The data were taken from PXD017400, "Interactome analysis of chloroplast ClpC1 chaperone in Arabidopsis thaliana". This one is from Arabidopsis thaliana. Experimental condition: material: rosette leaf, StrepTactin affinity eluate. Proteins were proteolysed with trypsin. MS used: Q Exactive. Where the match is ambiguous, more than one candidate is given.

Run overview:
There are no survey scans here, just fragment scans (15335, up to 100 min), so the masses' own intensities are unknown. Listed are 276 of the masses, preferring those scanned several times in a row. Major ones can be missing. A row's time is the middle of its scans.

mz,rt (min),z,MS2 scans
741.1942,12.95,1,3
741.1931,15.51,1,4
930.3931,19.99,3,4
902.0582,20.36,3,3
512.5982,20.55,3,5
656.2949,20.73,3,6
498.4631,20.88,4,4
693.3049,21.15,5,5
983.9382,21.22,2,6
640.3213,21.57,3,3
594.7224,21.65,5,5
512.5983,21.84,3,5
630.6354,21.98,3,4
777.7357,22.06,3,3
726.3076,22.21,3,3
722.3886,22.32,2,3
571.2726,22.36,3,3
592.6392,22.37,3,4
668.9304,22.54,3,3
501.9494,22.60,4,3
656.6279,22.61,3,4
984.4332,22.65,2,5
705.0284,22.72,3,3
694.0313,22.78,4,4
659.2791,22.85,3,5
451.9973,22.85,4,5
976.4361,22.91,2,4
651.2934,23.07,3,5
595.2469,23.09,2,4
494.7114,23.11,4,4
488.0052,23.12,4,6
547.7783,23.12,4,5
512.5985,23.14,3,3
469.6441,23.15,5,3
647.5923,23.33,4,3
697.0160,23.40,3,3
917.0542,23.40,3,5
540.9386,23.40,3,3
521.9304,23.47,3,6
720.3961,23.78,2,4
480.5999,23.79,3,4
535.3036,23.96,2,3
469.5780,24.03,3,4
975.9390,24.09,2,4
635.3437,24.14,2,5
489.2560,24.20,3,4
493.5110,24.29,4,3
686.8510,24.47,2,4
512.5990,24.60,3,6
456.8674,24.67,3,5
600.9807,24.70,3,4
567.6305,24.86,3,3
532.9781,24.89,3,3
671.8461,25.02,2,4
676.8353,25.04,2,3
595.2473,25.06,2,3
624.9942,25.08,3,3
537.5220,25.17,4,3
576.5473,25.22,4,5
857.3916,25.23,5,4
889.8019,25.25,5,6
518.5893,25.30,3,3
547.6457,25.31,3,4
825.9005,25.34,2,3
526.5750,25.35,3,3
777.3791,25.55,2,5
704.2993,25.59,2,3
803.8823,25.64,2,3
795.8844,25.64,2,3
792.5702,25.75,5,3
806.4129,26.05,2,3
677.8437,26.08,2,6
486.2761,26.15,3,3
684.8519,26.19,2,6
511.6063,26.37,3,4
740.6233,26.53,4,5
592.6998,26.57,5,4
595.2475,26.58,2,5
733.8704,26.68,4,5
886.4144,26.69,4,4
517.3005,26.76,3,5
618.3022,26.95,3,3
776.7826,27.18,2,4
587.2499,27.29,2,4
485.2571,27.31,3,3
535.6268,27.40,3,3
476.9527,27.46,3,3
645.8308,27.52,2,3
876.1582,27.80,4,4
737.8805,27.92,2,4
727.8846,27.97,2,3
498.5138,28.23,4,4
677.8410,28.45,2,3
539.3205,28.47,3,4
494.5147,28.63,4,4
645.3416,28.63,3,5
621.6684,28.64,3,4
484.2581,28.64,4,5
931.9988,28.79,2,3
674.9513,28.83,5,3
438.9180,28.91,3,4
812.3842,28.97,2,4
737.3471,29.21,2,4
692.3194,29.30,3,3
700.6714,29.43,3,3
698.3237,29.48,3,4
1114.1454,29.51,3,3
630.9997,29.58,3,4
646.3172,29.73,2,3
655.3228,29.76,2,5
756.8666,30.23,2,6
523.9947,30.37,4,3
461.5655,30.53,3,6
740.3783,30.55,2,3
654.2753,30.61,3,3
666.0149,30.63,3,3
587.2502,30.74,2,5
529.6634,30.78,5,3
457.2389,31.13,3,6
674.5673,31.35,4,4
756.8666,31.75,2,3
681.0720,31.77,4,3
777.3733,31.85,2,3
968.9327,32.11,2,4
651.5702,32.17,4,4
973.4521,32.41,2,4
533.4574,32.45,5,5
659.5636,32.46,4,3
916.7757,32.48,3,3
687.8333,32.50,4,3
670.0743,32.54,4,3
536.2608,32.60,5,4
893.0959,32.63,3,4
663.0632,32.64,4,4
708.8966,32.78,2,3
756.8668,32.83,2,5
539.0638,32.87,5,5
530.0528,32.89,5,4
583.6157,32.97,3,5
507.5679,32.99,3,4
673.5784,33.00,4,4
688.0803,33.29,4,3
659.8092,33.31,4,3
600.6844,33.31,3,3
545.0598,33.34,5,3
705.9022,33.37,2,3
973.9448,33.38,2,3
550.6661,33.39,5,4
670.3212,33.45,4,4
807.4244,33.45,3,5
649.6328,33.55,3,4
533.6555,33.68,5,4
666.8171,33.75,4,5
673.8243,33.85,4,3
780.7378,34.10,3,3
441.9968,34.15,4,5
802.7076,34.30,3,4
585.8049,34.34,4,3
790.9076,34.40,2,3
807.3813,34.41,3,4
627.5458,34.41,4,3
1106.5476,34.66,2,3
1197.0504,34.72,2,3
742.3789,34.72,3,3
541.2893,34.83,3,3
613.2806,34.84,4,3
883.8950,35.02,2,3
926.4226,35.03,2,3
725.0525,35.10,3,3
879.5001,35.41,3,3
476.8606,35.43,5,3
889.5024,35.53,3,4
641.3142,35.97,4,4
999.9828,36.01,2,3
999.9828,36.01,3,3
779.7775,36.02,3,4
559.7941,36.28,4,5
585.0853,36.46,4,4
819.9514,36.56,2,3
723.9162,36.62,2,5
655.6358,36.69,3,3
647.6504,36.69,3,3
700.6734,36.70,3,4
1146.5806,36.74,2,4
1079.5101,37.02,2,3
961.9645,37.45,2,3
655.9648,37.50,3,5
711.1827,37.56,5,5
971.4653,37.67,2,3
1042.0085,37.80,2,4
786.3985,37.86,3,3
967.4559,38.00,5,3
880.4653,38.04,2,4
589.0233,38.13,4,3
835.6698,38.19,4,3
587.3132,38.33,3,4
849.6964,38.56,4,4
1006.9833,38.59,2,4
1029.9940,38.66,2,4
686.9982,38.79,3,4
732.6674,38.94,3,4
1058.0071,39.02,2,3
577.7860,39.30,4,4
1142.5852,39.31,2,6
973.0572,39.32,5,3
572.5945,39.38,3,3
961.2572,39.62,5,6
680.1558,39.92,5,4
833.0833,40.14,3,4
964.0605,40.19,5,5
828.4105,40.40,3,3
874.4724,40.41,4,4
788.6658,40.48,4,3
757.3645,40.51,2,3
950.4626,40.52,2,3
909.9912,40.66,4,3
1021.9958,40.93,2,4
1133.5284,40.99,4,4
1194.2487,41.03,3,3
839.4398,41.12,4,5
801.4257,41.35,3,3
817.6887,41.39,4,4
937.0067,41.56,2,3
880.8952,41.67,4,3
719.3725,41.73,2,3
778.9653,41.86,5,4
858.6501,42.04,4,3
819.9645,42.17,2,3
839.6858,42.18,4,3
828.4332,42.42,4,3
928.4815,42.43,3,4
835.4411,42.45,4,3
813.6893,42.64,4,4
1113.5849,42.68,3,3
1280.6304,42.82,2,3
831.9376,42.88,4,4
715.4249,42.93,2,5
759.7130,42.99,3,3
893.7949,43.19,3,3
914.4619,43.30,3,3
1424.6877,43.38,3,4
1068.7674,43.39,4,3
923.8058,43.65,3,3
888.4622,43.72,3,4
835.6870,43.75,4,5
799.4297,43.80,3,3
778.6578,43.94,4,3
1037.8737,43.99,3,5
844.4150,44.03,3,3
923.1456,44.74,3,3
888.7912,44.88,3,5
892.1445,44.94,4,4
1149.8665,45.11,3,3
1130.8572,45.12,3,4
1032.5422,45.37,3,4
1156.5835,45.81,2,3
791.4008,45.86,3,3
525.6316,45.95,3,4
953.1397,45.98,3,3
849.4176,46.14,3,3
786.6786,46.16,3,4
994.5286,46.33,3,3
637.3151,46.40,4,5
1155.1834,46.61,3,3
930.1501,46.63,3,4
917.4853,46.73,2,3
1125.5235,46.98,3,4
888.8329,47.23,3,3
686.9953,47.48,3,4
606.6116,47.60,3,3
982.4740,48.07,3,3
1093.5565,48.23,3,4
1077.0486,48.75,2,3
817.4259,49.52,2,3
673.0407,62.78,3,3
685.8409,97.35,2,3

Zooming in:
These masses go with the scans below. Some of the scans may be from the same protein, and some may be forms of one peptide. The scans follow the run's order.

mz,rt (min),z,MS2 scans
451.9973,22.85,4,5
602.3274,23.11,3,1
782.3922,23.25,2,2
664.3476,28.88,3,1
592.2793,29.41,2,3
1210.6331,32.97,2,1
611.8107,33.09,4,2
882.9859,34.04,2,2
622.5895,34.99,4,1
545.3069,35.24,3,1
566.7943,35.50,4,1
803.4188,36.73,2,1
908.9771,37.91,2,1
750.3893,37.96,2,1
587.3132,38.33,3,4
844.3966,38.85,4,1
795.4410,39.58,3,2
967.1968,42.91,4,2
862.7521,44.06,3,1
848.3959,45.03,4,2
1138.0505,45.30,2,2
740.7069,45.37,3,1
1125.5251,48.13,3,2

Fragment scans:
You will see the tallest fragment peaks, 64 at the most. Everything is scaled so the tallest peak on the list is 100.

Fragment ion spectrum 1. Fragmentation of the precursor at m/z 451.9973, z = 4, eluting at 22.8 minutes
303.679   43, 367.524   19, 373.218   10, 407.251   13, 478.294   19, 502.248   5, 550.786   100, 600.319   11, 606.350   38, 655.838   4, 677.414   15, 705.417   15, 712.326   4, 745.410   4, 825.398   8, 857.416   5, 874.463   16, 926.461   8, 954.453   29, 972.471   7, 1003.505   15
Fragment assignments:
mz,ion
745.410,y6
373.218,y6++
874.463,y7 +E
1003.505,y8 +E
502.248,y8++
550.786,y9++ +P
367.524,y9+++
600.319,y10++ +V
407.251,b3 +LRH
478.294,b4 +A
606.350,b5 +Q
303.679,b5++
705.417,b6 +V
655.838,y11-NH3++
712.326,internal PEEARE
Possible sequences:
  LRHAQVPEEARELEK | 99%
From: Chaperone protein ClpC1, chloroplastic (CLPC1, Q9FI56)

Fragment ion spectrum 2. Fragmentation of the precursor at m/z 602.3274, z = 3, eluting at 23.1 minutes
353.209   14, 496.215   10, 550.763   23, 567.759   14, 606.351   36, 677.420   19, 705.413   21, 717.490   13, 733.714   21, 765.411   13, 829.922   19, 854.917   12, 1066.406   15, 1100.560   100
Fragment assignments:
mz,ion
1100.560,y9
606.351,b5
705.413,b6 +V
353.209,b6++
765.411,b13++
829.922,b14++ +E
677.420,a6
Possible sequences:
  LRHAQVPEEARELEK | 90%
From: Chaperone protein ClpC1, chloroplastic (CLPC1, Q9FI56)

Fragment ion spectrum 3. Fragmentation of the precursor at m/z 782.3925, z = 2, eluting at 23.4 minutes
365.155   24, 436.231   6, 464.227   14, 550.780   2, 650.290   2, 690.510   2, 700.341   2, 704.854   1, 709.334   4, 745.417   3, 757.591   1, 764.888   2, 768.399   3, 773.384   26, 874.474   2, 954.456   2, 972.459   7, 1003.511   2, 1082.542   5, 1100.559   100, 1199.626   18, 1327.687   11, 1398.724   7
Against scan 1, the neutral mass is about 241.19 Da lighter. Shared peaks include that scan's y6, y7, y8 and y9++. Moved by the same mass: scan 1's b5 to 365.155 (b3 here), b6 to 464.227 (b4 here).
Fragment assignments:
mz,ion
745.417,y6
874.474,y7 +E
1003.511,y8 +E
1100.559,y9 +P
550.780,y9++
1199.626,y10 +V
1327.687,y11 +Q
1398.724,y12 +A
365.155,b3 +(fo)-HAQ
464.227,b4 +V
709.334,b12++
1082.542,y9-H2O
700.341,b12-H2O++
436.231,a4
773.384,parent-H2O++
Possible sequences:
  (fo)-HAQVPEEARELEK | 90%
From: Chaperone protein ClpC1, chloroplastic (CLPC1, Q9FI56)

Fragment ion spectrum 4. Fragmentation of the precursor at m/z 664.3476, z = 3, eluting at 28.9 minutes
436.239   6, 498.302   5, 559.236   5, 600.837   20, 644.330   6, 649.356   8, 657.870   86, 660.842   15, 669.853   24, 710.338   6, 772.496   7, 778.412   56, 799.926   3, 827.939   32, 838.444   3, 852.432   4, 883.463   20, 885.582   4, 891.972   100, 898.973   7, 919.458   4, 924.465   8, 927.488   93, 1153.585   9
Fragment assignments:
mz,ion
600.837,y9++
778.412,y12++ +PEE
827.939,y13++ +V
891.972,y14++ +Q
927.488,y15++ +A
436.239,b4
852.432,b14++
883.463,y14-NH3++
Possible sequences:
  HAQVPEEARELEK(cam)ELR | 20%
  HAQVPEEARE(cam)LEKELR | 5%
  HAQVPEEARELE(cam)KELR | 5%
  HAQVPEEARELEKE(cam)LR | 5%
From: Chaperone protein ClpC1, chloroplastic (CLPC1, Q9FI56), if the peptide is right

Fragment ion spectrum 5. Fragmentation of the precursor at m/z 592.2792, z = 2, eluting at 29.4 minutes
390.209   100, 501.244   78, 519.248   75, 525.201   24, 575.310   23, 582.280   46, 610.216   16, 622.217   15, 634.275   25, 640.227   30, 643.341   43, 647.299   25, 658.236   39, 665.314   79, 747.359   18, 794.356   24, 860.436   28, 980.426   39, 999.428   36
Fragment assignments:
mz,ion
390.209,y4
519.248,y5 +E
634.275,y6 +D
747.359,y7 +I
860.436,y8 +L
999.428,y9 +D(al)
665.314,b6
794.356,b7 +E
501.244,y5-H2O
647.299,b6-H2O
Possible sequences:
  AIDLIDEAGSR with an aluminium ion in place of three protons (+23.958 Da); the site is not settled | 90%
From: Chaperone protein ClpC1, chloroplastic (CLPC1, Q9FI56) (or a close relative)

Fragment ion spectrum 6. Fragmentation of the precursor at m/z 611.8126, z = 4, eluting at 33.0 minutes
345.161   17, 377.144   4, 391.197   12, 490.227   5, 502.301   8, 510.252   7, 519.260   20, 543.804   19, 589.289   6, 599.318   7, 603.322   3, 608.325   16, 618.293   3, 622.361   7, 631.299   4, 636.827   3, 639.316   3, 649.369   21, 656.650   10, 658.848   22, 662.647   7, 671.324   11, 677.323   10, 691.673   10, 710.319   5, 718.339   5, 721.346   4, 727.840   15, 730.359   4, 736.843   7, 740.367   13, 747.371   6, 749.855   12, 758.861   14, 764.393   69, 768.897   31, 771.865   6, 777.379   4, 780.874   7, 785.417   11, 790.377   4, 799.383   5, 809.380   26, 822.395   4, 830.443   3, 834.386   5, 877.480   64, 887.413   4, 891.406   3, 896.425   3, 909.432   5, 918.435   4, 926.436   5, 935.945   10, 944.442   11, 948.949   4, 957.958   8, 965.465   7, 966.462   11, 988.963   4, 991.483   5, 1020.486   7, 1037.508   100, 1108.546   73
Fragment assignments: -
Possible sequences: no confident match

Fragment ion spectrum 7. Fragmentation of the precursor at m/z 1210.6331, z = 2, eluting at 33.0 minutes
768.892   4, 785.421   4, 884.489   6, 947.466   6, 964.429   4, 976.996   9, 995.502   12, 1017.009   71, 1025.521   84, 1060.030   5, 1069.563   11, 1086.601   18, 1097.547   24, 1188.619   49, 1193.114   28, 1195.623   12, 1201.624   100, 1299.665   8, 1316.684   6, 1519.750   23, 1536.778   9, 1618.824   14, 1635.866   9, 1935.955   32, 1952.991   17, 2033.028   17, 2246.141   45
Fragment assignments:
mz,ion
1086.601,y10
1316.684,y12 +TE
1536.778,y14 +GY
768.892,y14++
1952.991,y18
976.996,y18++
1025.521,y19++ +P
1097.547,y21++ +GS
785.421,b8
884.489,b9 +V
2246.141,b22
1299.665,y12-NH3
1519.750,y14-NH3
1618.824,y15-NH3
1935.955,y18-NH3
1017.009,y19-NH3++
1060.030,y20-H2O++
1201.624,parent-H2O++
Possible sequences:
  LIGSPPGYVGYTEGGQLTEAVRR | 90%
From: Chaperone protein ClpC1, chloroplastic (CLPC1, Q9FI56) (or a close relative)

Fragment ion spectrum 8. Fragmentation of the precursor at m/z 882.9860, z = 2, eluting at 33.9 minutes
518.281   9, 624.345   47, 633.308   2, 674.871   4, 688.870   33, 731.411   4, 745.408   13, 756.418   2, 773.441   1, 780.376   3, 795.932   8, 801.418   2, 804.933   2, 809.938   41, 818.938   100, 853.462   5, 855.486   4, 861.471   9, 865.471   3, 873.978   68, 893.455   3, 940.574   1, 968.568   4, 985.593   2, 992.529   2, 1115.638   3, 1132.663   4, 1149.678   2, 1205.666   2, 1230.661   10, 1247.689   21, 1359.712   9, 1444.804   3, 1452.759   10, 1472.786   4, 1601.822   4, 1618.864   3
Fragment assignments:
mz,ion
518.281,y4
633.308,y5 +D
780.376,y6 +F
893.455,y7 +L
992.529,y8 +V
1452.759,y12
804.933,y13++ +R
773.441,b6
985.593,b8 +VL
1132.663,b9 +F
1247.689,b10 +D
624.345,b10++
688.870,b11++ +E
745.408,b12++ +I
1618.864,b13 +E
809.938,b13++
795.932,y13-H2O++
756.418,b6-NH3
855.486,b7-NH3
968.568,b8-NH3
1115.638,b9-NH3
1230.661,b10-NH3
1359.712,b11-NH3
1472.786,b12-NH3
1601.822,b13-NH3
801.418,b13-NH3++
873.978,parent-H2O++
Possible sequences:
  RRPYTVVLFDEIEK | 99%
From: Chaperone protein ClpC1, chloroplastic (CLPC1, Q9FI56)

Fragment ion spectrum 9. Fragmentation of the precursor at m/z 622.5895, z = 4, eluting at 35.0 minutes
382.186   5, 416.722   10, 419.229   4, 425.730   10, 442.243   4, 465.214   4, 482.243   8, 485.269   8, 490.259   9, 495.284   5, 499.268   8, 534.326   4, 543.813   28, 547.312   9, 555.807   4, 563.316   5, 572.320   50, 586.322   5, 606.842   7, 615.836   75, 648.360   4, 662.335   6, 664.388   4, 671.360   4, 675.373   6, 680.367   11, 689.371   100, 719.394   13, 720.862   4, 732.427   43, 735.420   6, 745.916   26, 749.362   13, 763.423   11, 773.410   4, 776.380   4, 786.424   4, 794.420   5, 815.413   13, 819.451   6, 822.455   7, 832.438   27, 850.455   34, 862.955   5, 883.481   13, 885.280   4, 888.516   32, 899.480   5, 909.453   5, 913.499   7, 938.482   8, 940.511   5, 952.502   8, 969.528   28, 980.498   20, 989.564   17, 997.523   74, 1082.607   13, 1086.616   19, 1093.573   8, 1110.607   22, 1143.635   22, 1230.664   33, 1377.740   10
Fragment assignments:
mz,ion
547.312,y5
732.427,y7 +GK
888.516,y9 +GV
989.564,y10 +T
495.284,y10++
1086.616,y11 +P
543.813,y11++
1143.635,y12 +G
572.320,y12++
1230.664,y13 +S
615.836,y13++
1377.740,y14 +F
689.371,y14++
745.916,y15++ +I
819.451,y16++ +F
862.955,y17++ +S
482.243,b4
763.423,b7 +PIA
850.455,b8 +S
425.730,b8++
997.523,b9 +F
499.268,b9++
1110.607,b10 +I
555.807,b10++
563.316,y12-H2O++
606.842,y13-H2O++
680.367,y14-H2O++
465.214,b4-NH3
832.438,b8-H2O
416.722,b8-H2O++
980.498,b9-NH3
490.259,b9-H2O++
1093.573,b10-NH3
822.455,a8
969.528,a9
1082.607,a10
419.229,internal IASF
Possible sequences:
  NPNRPIASFIFSGPTGVGKSELAK | 99%
From: Chaperone protein ClpC1, chloroplastic (CLPC1, Q9FI56) (or a close relative)

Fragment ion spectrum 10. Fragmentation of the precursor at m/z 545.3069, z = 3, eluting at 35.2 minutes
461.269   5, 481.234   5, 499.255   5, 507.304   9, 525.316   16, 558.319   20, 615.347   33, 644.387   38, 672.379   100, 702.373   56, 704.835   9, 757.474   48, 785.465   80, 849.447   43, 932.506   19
Fragment assignments:
mz,ion
461.269,y5
558.319,y6 +P
615.347,y7 +G
702.373,y8 +S
849.447,y9 +F
525.316,b5
672.379,b6 +F
785.465,b7 +I
507.304,b5-H2O
644.387,a6
757.474,a7
Possible sequences:
  RPIASFIFSGPTGVGK | 90%
From: Chaperone protein ClpC1, chloroplastic (CLPC1, Q9FI56) (or a close relative)

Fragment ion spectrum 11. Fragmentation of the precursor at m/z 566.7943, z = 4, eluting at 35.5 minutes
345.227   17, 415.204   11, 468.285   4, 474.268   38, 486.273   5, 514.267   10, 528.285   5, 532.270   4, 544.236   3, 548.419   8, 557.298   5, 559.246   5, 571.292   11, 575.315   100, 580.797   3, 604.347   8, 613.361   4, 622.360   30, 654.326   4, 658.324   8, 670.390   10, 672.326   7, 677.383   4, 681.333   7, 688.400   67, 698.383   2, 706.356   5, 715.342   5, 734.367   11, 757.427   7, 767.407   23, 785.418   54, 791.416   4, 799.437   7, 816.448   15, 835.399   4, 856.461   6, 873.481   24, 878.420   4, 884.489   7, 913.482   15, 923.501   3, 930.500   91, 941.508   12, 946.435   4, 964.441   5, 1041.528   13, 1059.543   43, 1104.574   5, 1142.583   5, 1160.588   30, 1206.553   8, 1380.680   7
Relative to scan 7, this peptide measures about 156.10 Da lighter. The peaks in common include that scan's b8 and b9. Shifted by that mass: scan 7's y10 to 930.500 (y9 here), y12 to 1160.588 (y11 here), y14 to 1380.680 (y13 here).
Fragment assignments:
mz,ion
345.227,y3 +AVR
474.268,y4 +E
575.315,y5 +T
688.400,y6 +L
816.448,y7 +Q
873.481,y8 +G
930.500,y9 +G
1059.543,y10 +E
1160.588,y11 +T
580.797,y11++
1380.680,y13 +GY
468.285,b5
622.360,b7 +PG
785.418,b8 +Y
884.489,b9 +V
941.508,b10 +G
1104.574,b11 +Y
557.298,y5-H2O
670.390,y6-H2O
799.437,y7-NH3
856.461,y8-NH3
913.482,y9-NH3
1041.528,y10-H2O
1142.583,y11-H2O
604.347,b7-H2O
767.407,b8-H2O
923.501,b10-H2O
757.427,a8
514.267,internal PPGYV
571.292,internal PPGYVG
Possible sequences:
  LIGSPPGYVGYTEGGQLTEAVR | 99%
From: Chaperone protein ClpC1, chloroplastic (CLPC1, Q9FI56) (or a close relative)

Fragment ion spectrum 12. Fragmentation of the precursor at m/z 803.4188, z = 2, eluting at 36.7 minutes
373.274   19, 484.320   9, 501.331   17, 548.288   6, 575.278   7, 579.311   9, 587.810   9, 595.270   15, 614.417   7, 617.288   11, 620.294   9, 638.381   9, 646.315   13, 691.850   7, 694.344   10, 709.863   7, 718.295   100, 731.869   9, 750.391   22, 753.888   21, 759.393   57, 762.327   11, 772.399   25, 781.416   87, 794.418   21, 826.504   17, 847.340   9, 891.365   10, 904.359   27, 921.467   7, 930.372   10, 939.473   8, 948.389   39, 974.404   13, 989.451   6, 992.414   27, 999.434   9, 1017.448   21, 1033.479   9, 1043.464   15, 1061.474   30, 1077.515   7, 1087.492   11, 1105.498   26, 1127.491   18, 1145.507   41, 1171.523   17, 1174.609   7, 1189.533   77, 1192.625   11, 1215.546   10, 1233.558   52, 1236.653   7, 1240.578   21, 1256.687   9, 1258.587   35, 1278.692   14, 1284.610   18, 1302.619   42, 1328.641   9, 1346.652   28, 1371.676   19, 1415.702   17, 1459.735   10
Fragment assignments:
mz,ion
373.274,y3 +ILK
501.331,y4 +Q
614.417,y5 +I
1256.687,y11
753.888,y13++ +PE(al)
762.327,b7
891.365,b8 +E
992.414,b9 +T
1105.498,b10 +I
1233.558,b11 +Q
1346.652,b12 +I
1459.735,b13 +L
484.320,y4-NH3
826.504,y7-H2O
974.404,b9-H2O
1087.492,b10-H2O
1215.546,b11-H2O
1328.641,b12-H2O
794.418,parent-H2O++
Possible sequences:
  VPEPTVDETIQILK with an aluminium ion in place of three protons (+23.958 Da) (unlocalised) | 90%
From: Chaperone protein ClpC1, chloroplastic (CLPC1, Q9FI56)

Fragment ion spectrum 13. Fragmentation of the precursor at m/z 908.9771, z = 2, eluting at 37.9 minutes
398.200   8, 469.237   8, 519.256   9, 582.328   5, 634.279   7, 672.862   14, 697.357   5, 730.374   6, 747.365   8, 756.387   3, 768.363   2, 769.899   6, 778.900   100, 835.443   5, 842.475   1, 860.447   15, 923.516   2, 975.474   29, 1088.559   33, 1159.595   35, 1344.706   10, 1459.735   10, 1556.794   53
Compared with scan 5, the neutral mass is about 633.40 Da heavier. The peaks in common include that scan's y5, y6, y7 and y8.
Fragment assignments:
mz,ion
519.256,y5
634.279,y6 +D
747.365,y7 +I
860.447,y8 +L
975.474,y9 +D
1088.559,y10 +I
1159.595,y11 +A
1344.706,y12 +K(cam)
672.862,y12++
1459.735,y13 +D
730.374,y13++
1556.794,y14 +P
778.900,y14++
835.443,y15++ +L
842.475,b7
769.899,b14-NH3++
582.328,internal PDK(cam)AI
Possible sequences:
  FLPDK(cam)AIDLIDEAGSR | 75%
From: Chaperone protein ClpC1, chloroplastic (CLPC1, Q9FI56) (or a close relative), if the peptide is right

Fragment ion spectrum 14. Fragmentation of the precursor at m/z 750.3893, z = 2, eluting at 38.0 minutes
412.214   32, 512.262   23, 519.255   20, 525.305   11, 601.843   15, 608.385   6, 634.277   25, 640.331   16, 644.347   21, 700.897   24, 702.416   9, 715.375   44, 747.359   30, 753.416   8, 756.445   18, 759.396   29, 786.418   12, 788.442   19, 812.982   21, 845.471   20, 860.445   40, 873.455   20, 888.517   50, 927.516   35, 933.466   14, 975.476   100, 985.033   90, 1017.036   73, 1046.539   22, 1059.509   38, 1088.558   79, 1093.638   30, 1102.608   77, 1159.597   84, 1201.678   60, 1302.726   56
Compared with scan 5, the neutral mass is about 316.22 Da heavier. The peaks in common include scan 5's y5, y6, y7 and y8.
Fragment assignments:
mz,ion
519.255,y5
634.277,y6 +D
747.359,y7 +I
860.445,y8 +L
975.476,y9 +D
1088.558,y10 +I
1159.597,y11 +A
644.347,y12++ +K
412.214,b4
525.305,b5 +I
640.331,b6 +D
753.416,b7 +L
Possible sequences:
  PDKAIDLIDEAGSR | 99%
From: Chaperone protein ClpC1, chloroplastic (CLPC1, Q9FI56) (or a close relative)

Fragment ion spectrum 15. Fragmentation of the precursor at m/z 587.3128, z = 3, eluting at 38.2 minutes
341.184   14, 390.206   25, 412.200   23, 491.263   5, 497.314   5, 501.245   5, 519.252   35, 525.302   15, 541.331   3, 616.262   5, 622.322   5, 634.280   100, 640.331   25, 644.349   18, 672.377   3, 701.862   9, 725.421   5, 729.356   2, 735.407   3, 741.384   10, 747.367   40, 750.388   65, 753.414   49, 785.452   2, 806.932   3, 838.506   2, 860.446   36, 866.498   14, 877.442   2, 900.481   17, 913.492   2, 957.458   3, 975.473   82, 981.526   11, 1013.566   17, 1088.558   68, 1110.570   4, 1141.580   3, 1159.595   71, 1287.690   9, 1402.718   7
Compared with scan 14, the neutral mass is about 260.15 Da heavier. Recurring here: that scan's y5, y6, y7, y8, y9, y10, y11 and y12++. Moved by the same mass: that scan's b4 to 672.377 (b6 here), b5 to 785.452 (b7 here), b6 to 900.481 (b8 here), b7 to 1013.566 (b9 here).
Fragment assignments:
mz,ion
390.206,y4
519.252,y5 +E
634.280,y6 +D
747.367,y7 +I
860.446,y8 +L
975.473,y9 +D
1088.558,y10 +I
1159.595,y11 +A
1287.690,y12 +K
644.349,y12++
1402.718,y13 +D
701.862,y13++
750.388,y14++ +P
806.932,y15++ +L
672.377,b6
785.452,b7 +I
900.481,b8 +D
1013.566,b9 +L
501.245,y5-H2O
616.262,y6-H2O
729.356,y7-H2O
957.458,y9-H2O
1141.580,y11-H2O
741.384,b14-NH3++
341.184,internal PDK
525.302,internal PDKAI
640.331,internal PDKAID
Possible sequences:
  FLPDKAIDLIDEAGSR | 99%
From: Chaperone protein ClpC1, chloroplastic (CLPC1, Q9FI56) (or a close relative)

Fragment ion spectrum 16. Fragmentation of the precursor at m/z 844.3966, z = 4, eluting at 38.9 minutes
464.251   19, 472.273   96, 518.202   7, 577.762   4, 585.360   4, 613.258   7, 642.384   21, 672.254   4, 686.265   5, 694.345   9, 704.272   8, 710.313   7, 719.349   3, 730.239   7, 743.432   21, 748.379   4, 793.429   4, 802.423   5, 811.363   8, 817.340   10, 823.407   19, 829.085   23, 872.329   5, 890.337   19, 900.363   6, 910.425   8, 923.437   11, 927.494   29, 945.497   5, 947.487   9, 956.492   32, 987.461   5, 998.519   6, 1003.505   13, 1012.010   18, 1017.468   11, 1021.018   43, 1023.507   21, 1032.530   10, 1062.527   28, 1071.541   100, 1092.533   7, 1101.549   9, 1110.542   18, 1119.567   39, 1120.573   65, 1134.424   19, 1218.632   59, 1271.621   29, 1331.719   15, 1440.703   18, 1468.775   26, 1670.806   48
Fragment assignments:
mz,ion
472.273,y4
585.360,y5 +I
642.384,y6 +G
743.432,y7 +T
945.497,y8 +W(ox)
1032.530,y9 +S
1119.567,y10 +S
1218.632,y11 +V
1331.719,y12 +I
1468.775,y13 +H
956.492,y17++
1021.018,y18++ +E
1071.541,y19++ +T
829.085,y22+++ +PM(ox)V
1271.621,y23++ +G
518.202,b5
704.272,b7 +GE
890.337,b9 +EG
1134.424,b11 +PM(ox)
927.494,y8-H2O
464.251,y8-H2O++
1101.549,y10-H2O
947.487,y17-H2O++
1012.010,y18-H2O++
1062.527,y19-H2O++
686.265,b7-H2O
872.329,b9-H2O
Possible sequences:
  AESETGEEGPM(ox)VTESDIQHIVSSW(ox)TGIPVEK | 80%
  AESETGEEGP(ox)MVTESDIQHIVSSW(ox)TGIPVEK | 5%
From: Chaperone protein ClpC1, chloroplastic (CLPC1, Q9FI56)

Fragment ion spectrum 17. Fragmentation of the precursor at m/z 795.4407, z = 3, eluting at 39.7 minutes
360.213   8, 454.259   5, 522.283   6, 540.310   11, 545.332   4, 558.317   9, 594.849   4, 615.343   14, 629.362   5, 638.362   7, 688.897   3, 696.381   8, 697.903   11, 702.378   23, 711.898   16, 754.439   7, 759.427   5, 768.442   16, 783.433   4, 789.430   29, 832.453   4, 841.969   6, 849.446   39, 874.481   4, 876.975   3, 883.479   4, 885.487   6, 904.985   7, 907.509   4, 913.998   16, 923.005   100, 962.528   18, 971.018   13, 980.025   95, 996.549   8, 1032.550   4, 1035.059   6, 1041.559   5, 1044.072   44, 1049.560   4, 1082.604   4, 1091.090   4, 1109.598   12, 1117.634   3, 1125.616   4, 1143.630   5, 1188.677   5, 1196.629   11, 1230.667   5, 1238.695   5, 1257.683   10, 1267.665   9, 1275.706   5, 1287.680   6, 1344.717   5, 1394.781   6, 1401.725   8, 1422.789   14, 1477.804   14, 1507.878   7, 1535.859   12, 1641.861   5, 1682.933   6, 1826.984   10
Relative to scan 10, the neutral mass is about 750.40 Da heavier. Shared peaks include scan 10's y6, y7, y8 and y9. Shifted by that mass: that scan's b5 to 1275.706 (b12 here), b6 to 1422.789 (b13 here), b7 to 1535.859 (b14 here).
Fragment assignments:
mz,ion
558.317,y6
615.343,y7 +G
702.378,y8 +S
849.446,y9 +F
962.528,y10 +I
1109.598,y11 +F
1196.629,y12 +S
1267.665,y13 +A
1477.804,y15 +PI
874.481,y17++ +NR
923.005,y18++ +P
980.025,y19++ +N
1044.072,y20++ +K
696.381,y20+++
540.310,b5
907.509,b8 +PNR
454.259,b8++
1117.634,b10 +PI
1188.677,b11 +A
594.849,b11++
1275.706,b12 +S
638.362,b12++
1422.789,b13 +F
711.898,b13++
1535.859,b14 +I
768.442,b14++
1682.933,b15 +F
841.969,b15++
885.487,b16++ +S
1826.984,b17 +G
913.998,b17++
1041.559,b20++ +PTG
1091.090,b21++ +V
971.018,y19-H2O++
1035.059,y20-H2O++
629.362,b12-H2O++
759.427,b14-H2O++
876.975,b16-NH3++
904.985,b17-H2O++
1032.550,b20-H2O++
1394.781,a13
1507.878,a14
789.430,parent-H2O+++
Possible sequences:
  (fo)-VGLKNPNRPIASFIFSGPTGVGK | 65%
From: Chaperone protein ClpC1, chloroplastic (CLPC1, Q9FI56) (or a close relative), if the peptide is right

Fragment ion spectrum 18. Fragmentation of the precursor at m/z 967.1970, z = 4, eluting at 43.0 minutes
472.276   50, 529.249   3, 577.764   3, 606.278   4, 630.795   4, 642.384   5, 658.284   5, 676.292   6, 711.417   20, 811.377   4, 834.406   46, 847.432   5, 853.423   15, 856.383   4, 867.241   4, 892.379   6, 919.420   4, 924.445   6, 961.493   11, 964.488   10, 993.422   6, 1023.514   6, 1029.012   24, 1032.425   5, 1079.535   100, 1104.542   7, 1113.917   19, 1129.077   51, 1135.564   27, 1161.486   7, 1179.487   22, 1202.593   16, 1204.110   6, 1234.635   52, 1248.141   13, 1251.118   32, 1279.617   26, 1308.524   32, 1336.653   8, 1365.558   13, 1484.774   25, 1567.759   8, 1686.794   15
Fragment assignments:
mz,ion
472.276,y4
642.384,y6 +GI
961.493,y8 +W(diox)T
1135.564,y10 +SS
1234.635,y11 +V
1484.774,y13 +HI
964.488,y17++
1029.012,y18++ +E
1079.535,y19++ +T
1129.077,y20++ +V
1202.593,y21++ +M(ox)
1251.118,y22++ +P
834.406,y22+++
1279.617,y23++ +G
853.423,y23+++
676.292,b6
892.379,b8 +SE
993.422,b9 +T
1179.487,b11 +GE
1308.524,b12 +E
1365.558,b13 +G
1686.794,y31-H2O++
529.249,b5-H2O
658.284,b6-H2O
1032.425,b10-H2O
1161.486,b11-H2O
Possible sequences:
  EMSKAESETGEEGPM(ox)VTESDIQHIVSSW(diox)TGIPVEK | 80%
  EMSKAESETGEEGP(ox)MVTESDIQHIVSSW(diox)TGIPVEK | 5%
From: Chaperone protein ClpC1, chloroplastic (CLPC1, Q9FI56)

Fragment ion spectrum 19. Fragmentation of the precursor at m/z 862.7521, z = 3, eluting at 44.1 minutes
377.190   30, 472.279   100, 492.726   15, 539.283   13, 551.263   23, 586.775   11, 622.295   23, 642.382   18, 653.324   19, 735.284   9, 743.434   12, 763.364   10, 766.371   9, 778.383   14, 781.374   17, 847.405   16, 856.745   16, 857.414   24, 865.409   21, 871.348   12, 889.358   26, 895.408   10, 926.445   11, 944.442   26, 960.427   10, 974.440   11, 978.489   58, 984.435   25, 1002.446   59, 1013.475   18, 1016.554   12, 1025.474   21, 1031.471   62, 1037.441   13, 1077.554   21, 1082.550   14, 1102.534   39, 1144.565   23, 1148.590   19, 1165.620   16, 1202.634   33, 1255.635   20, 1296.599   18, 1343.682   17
Fragment assignments:
mz,ion
653.324,y5
781.374,y6 +Q
944.442,y7 +Y
1031.471,y8 +S
1144.565,y9 +L
889.358,b7
1002.446,b8 +L
551.263,b9++ +V
586.775,b10++ +A
622.295,b11++ +A
778.383,b14++ +AQL
763.364,y6-H2O
926.445,y7-H2O
1013.475,y8-H2O
871.348,b7-H2O
984.435,b8-H2O
492.726,b8-H2O++
1296.599,b12-H2O
856.745,parent-H2O+++
Possible sequences:
  LRYTDESLVAAAQLSYQYISDR plus an aluminium ion in place of three protons (+23.958 Da), site not determined | 40%
From: Chaperone protein ClpC1, chloroplastic (CLPC1, Q9FI56), if the peptide is right

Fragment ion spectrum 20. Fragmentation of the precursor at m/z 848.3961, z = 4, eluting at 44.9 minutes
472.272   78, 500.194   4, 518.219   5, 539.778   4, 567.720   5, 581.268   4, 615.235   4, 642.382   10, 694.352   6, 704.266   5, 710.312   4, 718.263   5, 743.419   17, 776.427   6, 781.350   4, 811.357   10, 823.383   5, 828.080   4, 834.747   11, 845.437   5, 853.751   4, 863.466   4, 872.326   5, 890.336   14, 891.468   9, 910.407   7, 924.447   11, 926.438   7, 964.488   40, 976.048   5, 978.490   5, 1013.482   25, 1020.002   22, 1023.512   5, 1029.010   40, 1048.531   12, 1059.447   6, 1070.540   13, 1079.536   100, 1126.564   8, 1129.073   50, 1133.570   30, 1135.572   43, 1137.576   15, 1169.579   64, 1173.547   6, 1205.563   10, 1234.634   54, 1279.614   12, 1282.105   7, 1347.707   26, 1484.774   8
Fragment assignments:
mz,ion
472.272,y4
642.382,y6 +GI
743.419,y7 +T
1048.531,y9 +SW(diox)
1135.572,y10 +S
1234.634,y11 +V
1347.707,y12 +I
1484.774,y13 +H
863.466,y15++ +IQ
964.488,y17++ +SD
1029.010,y18++ +E
1079.536,y19++ +T
1129.073,y20++ +V
1279.614,y23++ +GPM(ox)
518.219,b5
704.266,b7 +GE
890.336,b9 +EG
1020.002,y18-H2O++
1070.540,y19-H2O++
500.194,b5-H2O
872.326,b9-H2O
Possible sequences:
  AESETGEEGPM(ox)VTESDIQHIVSSW(diox)TGIPVEK | 80%
  AESETGEEGP(ox)MVTESDIQHIVSSW(diox)TGIPVEK | 5%
From: Chaperone protein ClpC1, chloroplastic (CLPC1, Q9FI56)

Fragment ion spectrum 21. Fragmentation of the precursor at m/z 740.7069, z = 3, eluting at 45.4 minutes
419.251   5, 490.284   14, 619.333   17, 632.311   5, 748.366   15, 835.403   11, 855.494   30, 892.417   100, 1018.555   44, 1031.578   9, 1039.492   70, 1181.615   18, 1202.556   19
Fragment assignments:
mz,ion
419.251,y3 +MIR
490.284,y4 +A
619.333,y5 +E
748.366,y6 +E
835.403,y7 +S
892.417,y8 +G
1039.492,y9 +F
1202.556,y10 +Y
855.494,b9
1018.555,b10 +Y
1181.615,b11 +Y
Possible sequences:
  SELAKALAAYYFGSEEAMIR | 90%
From: Chaperone protein ClpC1, chloroplastic (CLPC1, Q9FI56) (or a close relative)

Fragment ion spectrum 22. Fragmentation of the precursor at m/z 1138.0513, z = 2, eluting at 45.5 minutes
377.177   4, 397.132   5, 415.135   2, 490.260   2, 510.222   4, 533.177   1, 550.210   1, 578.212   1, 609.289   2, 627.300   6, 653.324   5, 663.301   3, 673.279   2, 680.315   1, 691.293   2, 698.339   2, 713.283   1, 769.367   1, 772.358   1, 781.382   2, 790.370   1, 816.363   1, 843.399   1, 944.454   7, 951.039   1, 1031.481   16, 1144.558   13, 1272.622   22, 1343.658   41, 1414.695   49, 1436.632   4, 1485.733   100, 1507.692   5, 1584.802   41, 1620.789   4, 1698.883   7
Fragment assignments:
mz,ion
377.177,y3 +SDR
490.260,y4 +I
653.324,y5 +Y
781.382,y6 +Q
944.454,y7 +Y
1031.481,y8 +S
1144.558,y9 +L
1272.622,y10 +Q
1343.658,y11 +A
1414.695,y12 +A
1485.733,y13 +A
1584.802,y14 +V
578.212,b5
691.293,b6 +L
790.370,b7 +V
673.279,b6-H2O
772.358,b7-H2O
663.301,a6
Possible sequences:
  YTD(-h2o)ESLVAAAQLSYQYISDR | 35%
  YT(-h2o)DESLVAAAQLSYQYISDR | 25%
  YTDE(-h2o)SLVAAAQLSYQYISDR | 20%
  YTDES(-h2o)LVAAAQLSYQYISDR | 5%
From: Chaperone protein ClpC1, chloroplastic (CLPC1, Q9FI56)

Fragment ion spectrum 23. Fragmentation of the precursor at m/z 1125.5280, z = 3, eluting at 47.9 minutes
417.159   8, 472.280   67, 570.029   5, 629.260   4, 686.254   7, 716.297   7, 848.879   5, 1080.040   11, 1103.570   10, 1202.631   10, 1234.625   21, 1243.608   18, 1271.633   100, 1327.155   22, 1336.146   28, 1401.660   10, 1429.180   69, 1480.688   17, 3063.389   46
Fragment assignments:
mz,ion
472.280,y4
1103.570,y10
1202.631,y11 +V
1271.633,y23++
1336.146,y24++ +E
1429.180,y26++ +GE
417.159,b4
1234.625,y22-NH3++
1327.155,y24-H2O++
686.254,b7-H2O
Possible sequences:
  AESETGEEGP(ox)M(ox)VTESDIQHIVSSWTGIPVEK | 30%
From: Chaperone protein ClpC1, chloroplastic (CLPC1, Q9FI56), if the peptide is right

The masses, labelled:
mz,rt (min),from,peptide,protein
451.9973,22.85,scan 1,LRHAQVPEEARELEK,CLPC1
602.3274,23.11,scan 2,LRHAQVPEEARELEK,CLPC1
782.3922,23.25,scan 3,(fo)-HAQVPEEARELEK,CLPC1
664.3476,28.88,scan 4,HAQVPEEARELEK(cam)ELR (only a guess),"CLPC1, if the peptide is right"
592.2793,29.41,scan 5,AIDLIDEAGSR + an aluminium ion in place of three protons (+23.958 Da) (site open),CLPC1 (or a close relative)
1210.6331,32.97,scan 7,LIGSPPGYVGYTEGGQLTEAVRR,CLPC1 (or a close relative)
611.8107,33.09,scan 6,not assigned,-
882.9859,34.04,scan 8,RRPYTVVLFDEIEK,CLPC1
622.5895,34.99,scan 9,NPNRPIASFIFSGPTGVGKSELAK,CLPC1 (or a close relative)
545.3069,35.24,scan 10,RPIASFIFSGPTGVGK,CLPC1 (or a close relative)
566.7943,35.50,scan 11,LIGSPPGYVGYTEGGQLTEAVR,CLPC1 (or a close relative)
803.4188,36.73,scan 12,VPEPTVDETIQILK with an aluminium ion in place of three protons (+23.958 Da) (unlocalised),CLPC1
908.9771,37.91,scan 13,FLPDK(cam)AIDLIDEAGSR (uncertain),"CLPC1 (or a close relative), if the peptide is right"
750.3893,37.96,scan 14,PDKAIDLIDEAGSR,CLPC1 (or a close relative)
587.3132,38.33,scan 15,FLPDKAIDLIDEAGSR,CLPC1 (or a close relative)
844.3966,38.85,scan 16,AESETGEEGPM(ox)VTESDIQHIVSSW(ox)TGIPVEK (site uncertain),CLPC1
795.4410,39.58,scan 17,(fo)-VGLKNPNRPIASFIFSGPTGVGK (uncertain),"CLPC1 (or a close relative), if the peptide is right"
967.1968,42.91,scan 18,EMSKAESETGEEGPM(ox)VTESDIQHIVSSW(diox)TGIPVEK (site uncertain),CLPC1
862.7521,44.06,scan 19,"LRYTDESLVAAAQLSYQYISDR plus an aluminium ion in place of three protons (+23.958 Da), site not determined (only a guess)","CLPC1, if the peptide is right"
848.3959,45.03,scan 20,AESETGEEGPM(ox)VTESDIQHIVSSW(diox)TGIPVEK (site uncertain),CLPC1
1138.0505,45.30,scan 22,YTD(-h2o)ESLVAAAQLSYQYISDR (site uncertain),CLPC1
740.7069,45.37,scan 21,SELAKALAAYYFGSEEAMIR,CLPC1 (or a close relative)
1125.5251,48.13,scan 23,AESETGEEGP(ox)M(ox)VTESDIQHIVSSWTGIPVEK (only a guess),"CLPC1, if the peptide is right"

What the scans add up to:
- Scans 1, 2, 3, 5, 7, 8, 9, 10, 11, 12, 14, 15, 16, 18, 20, 21 and 22: 15 peptides of Chaperone protein ClpC1, chloroplastic (CLPC1, Q9FI56). These scans cover residues 433-446, 460-495, 498-512, 556-590, 633-671 and 686-721 of its 929 residues. 8 of the peptides could also come from a close relative. Scans 4, 13, 17, 19 and 23 may belong here too.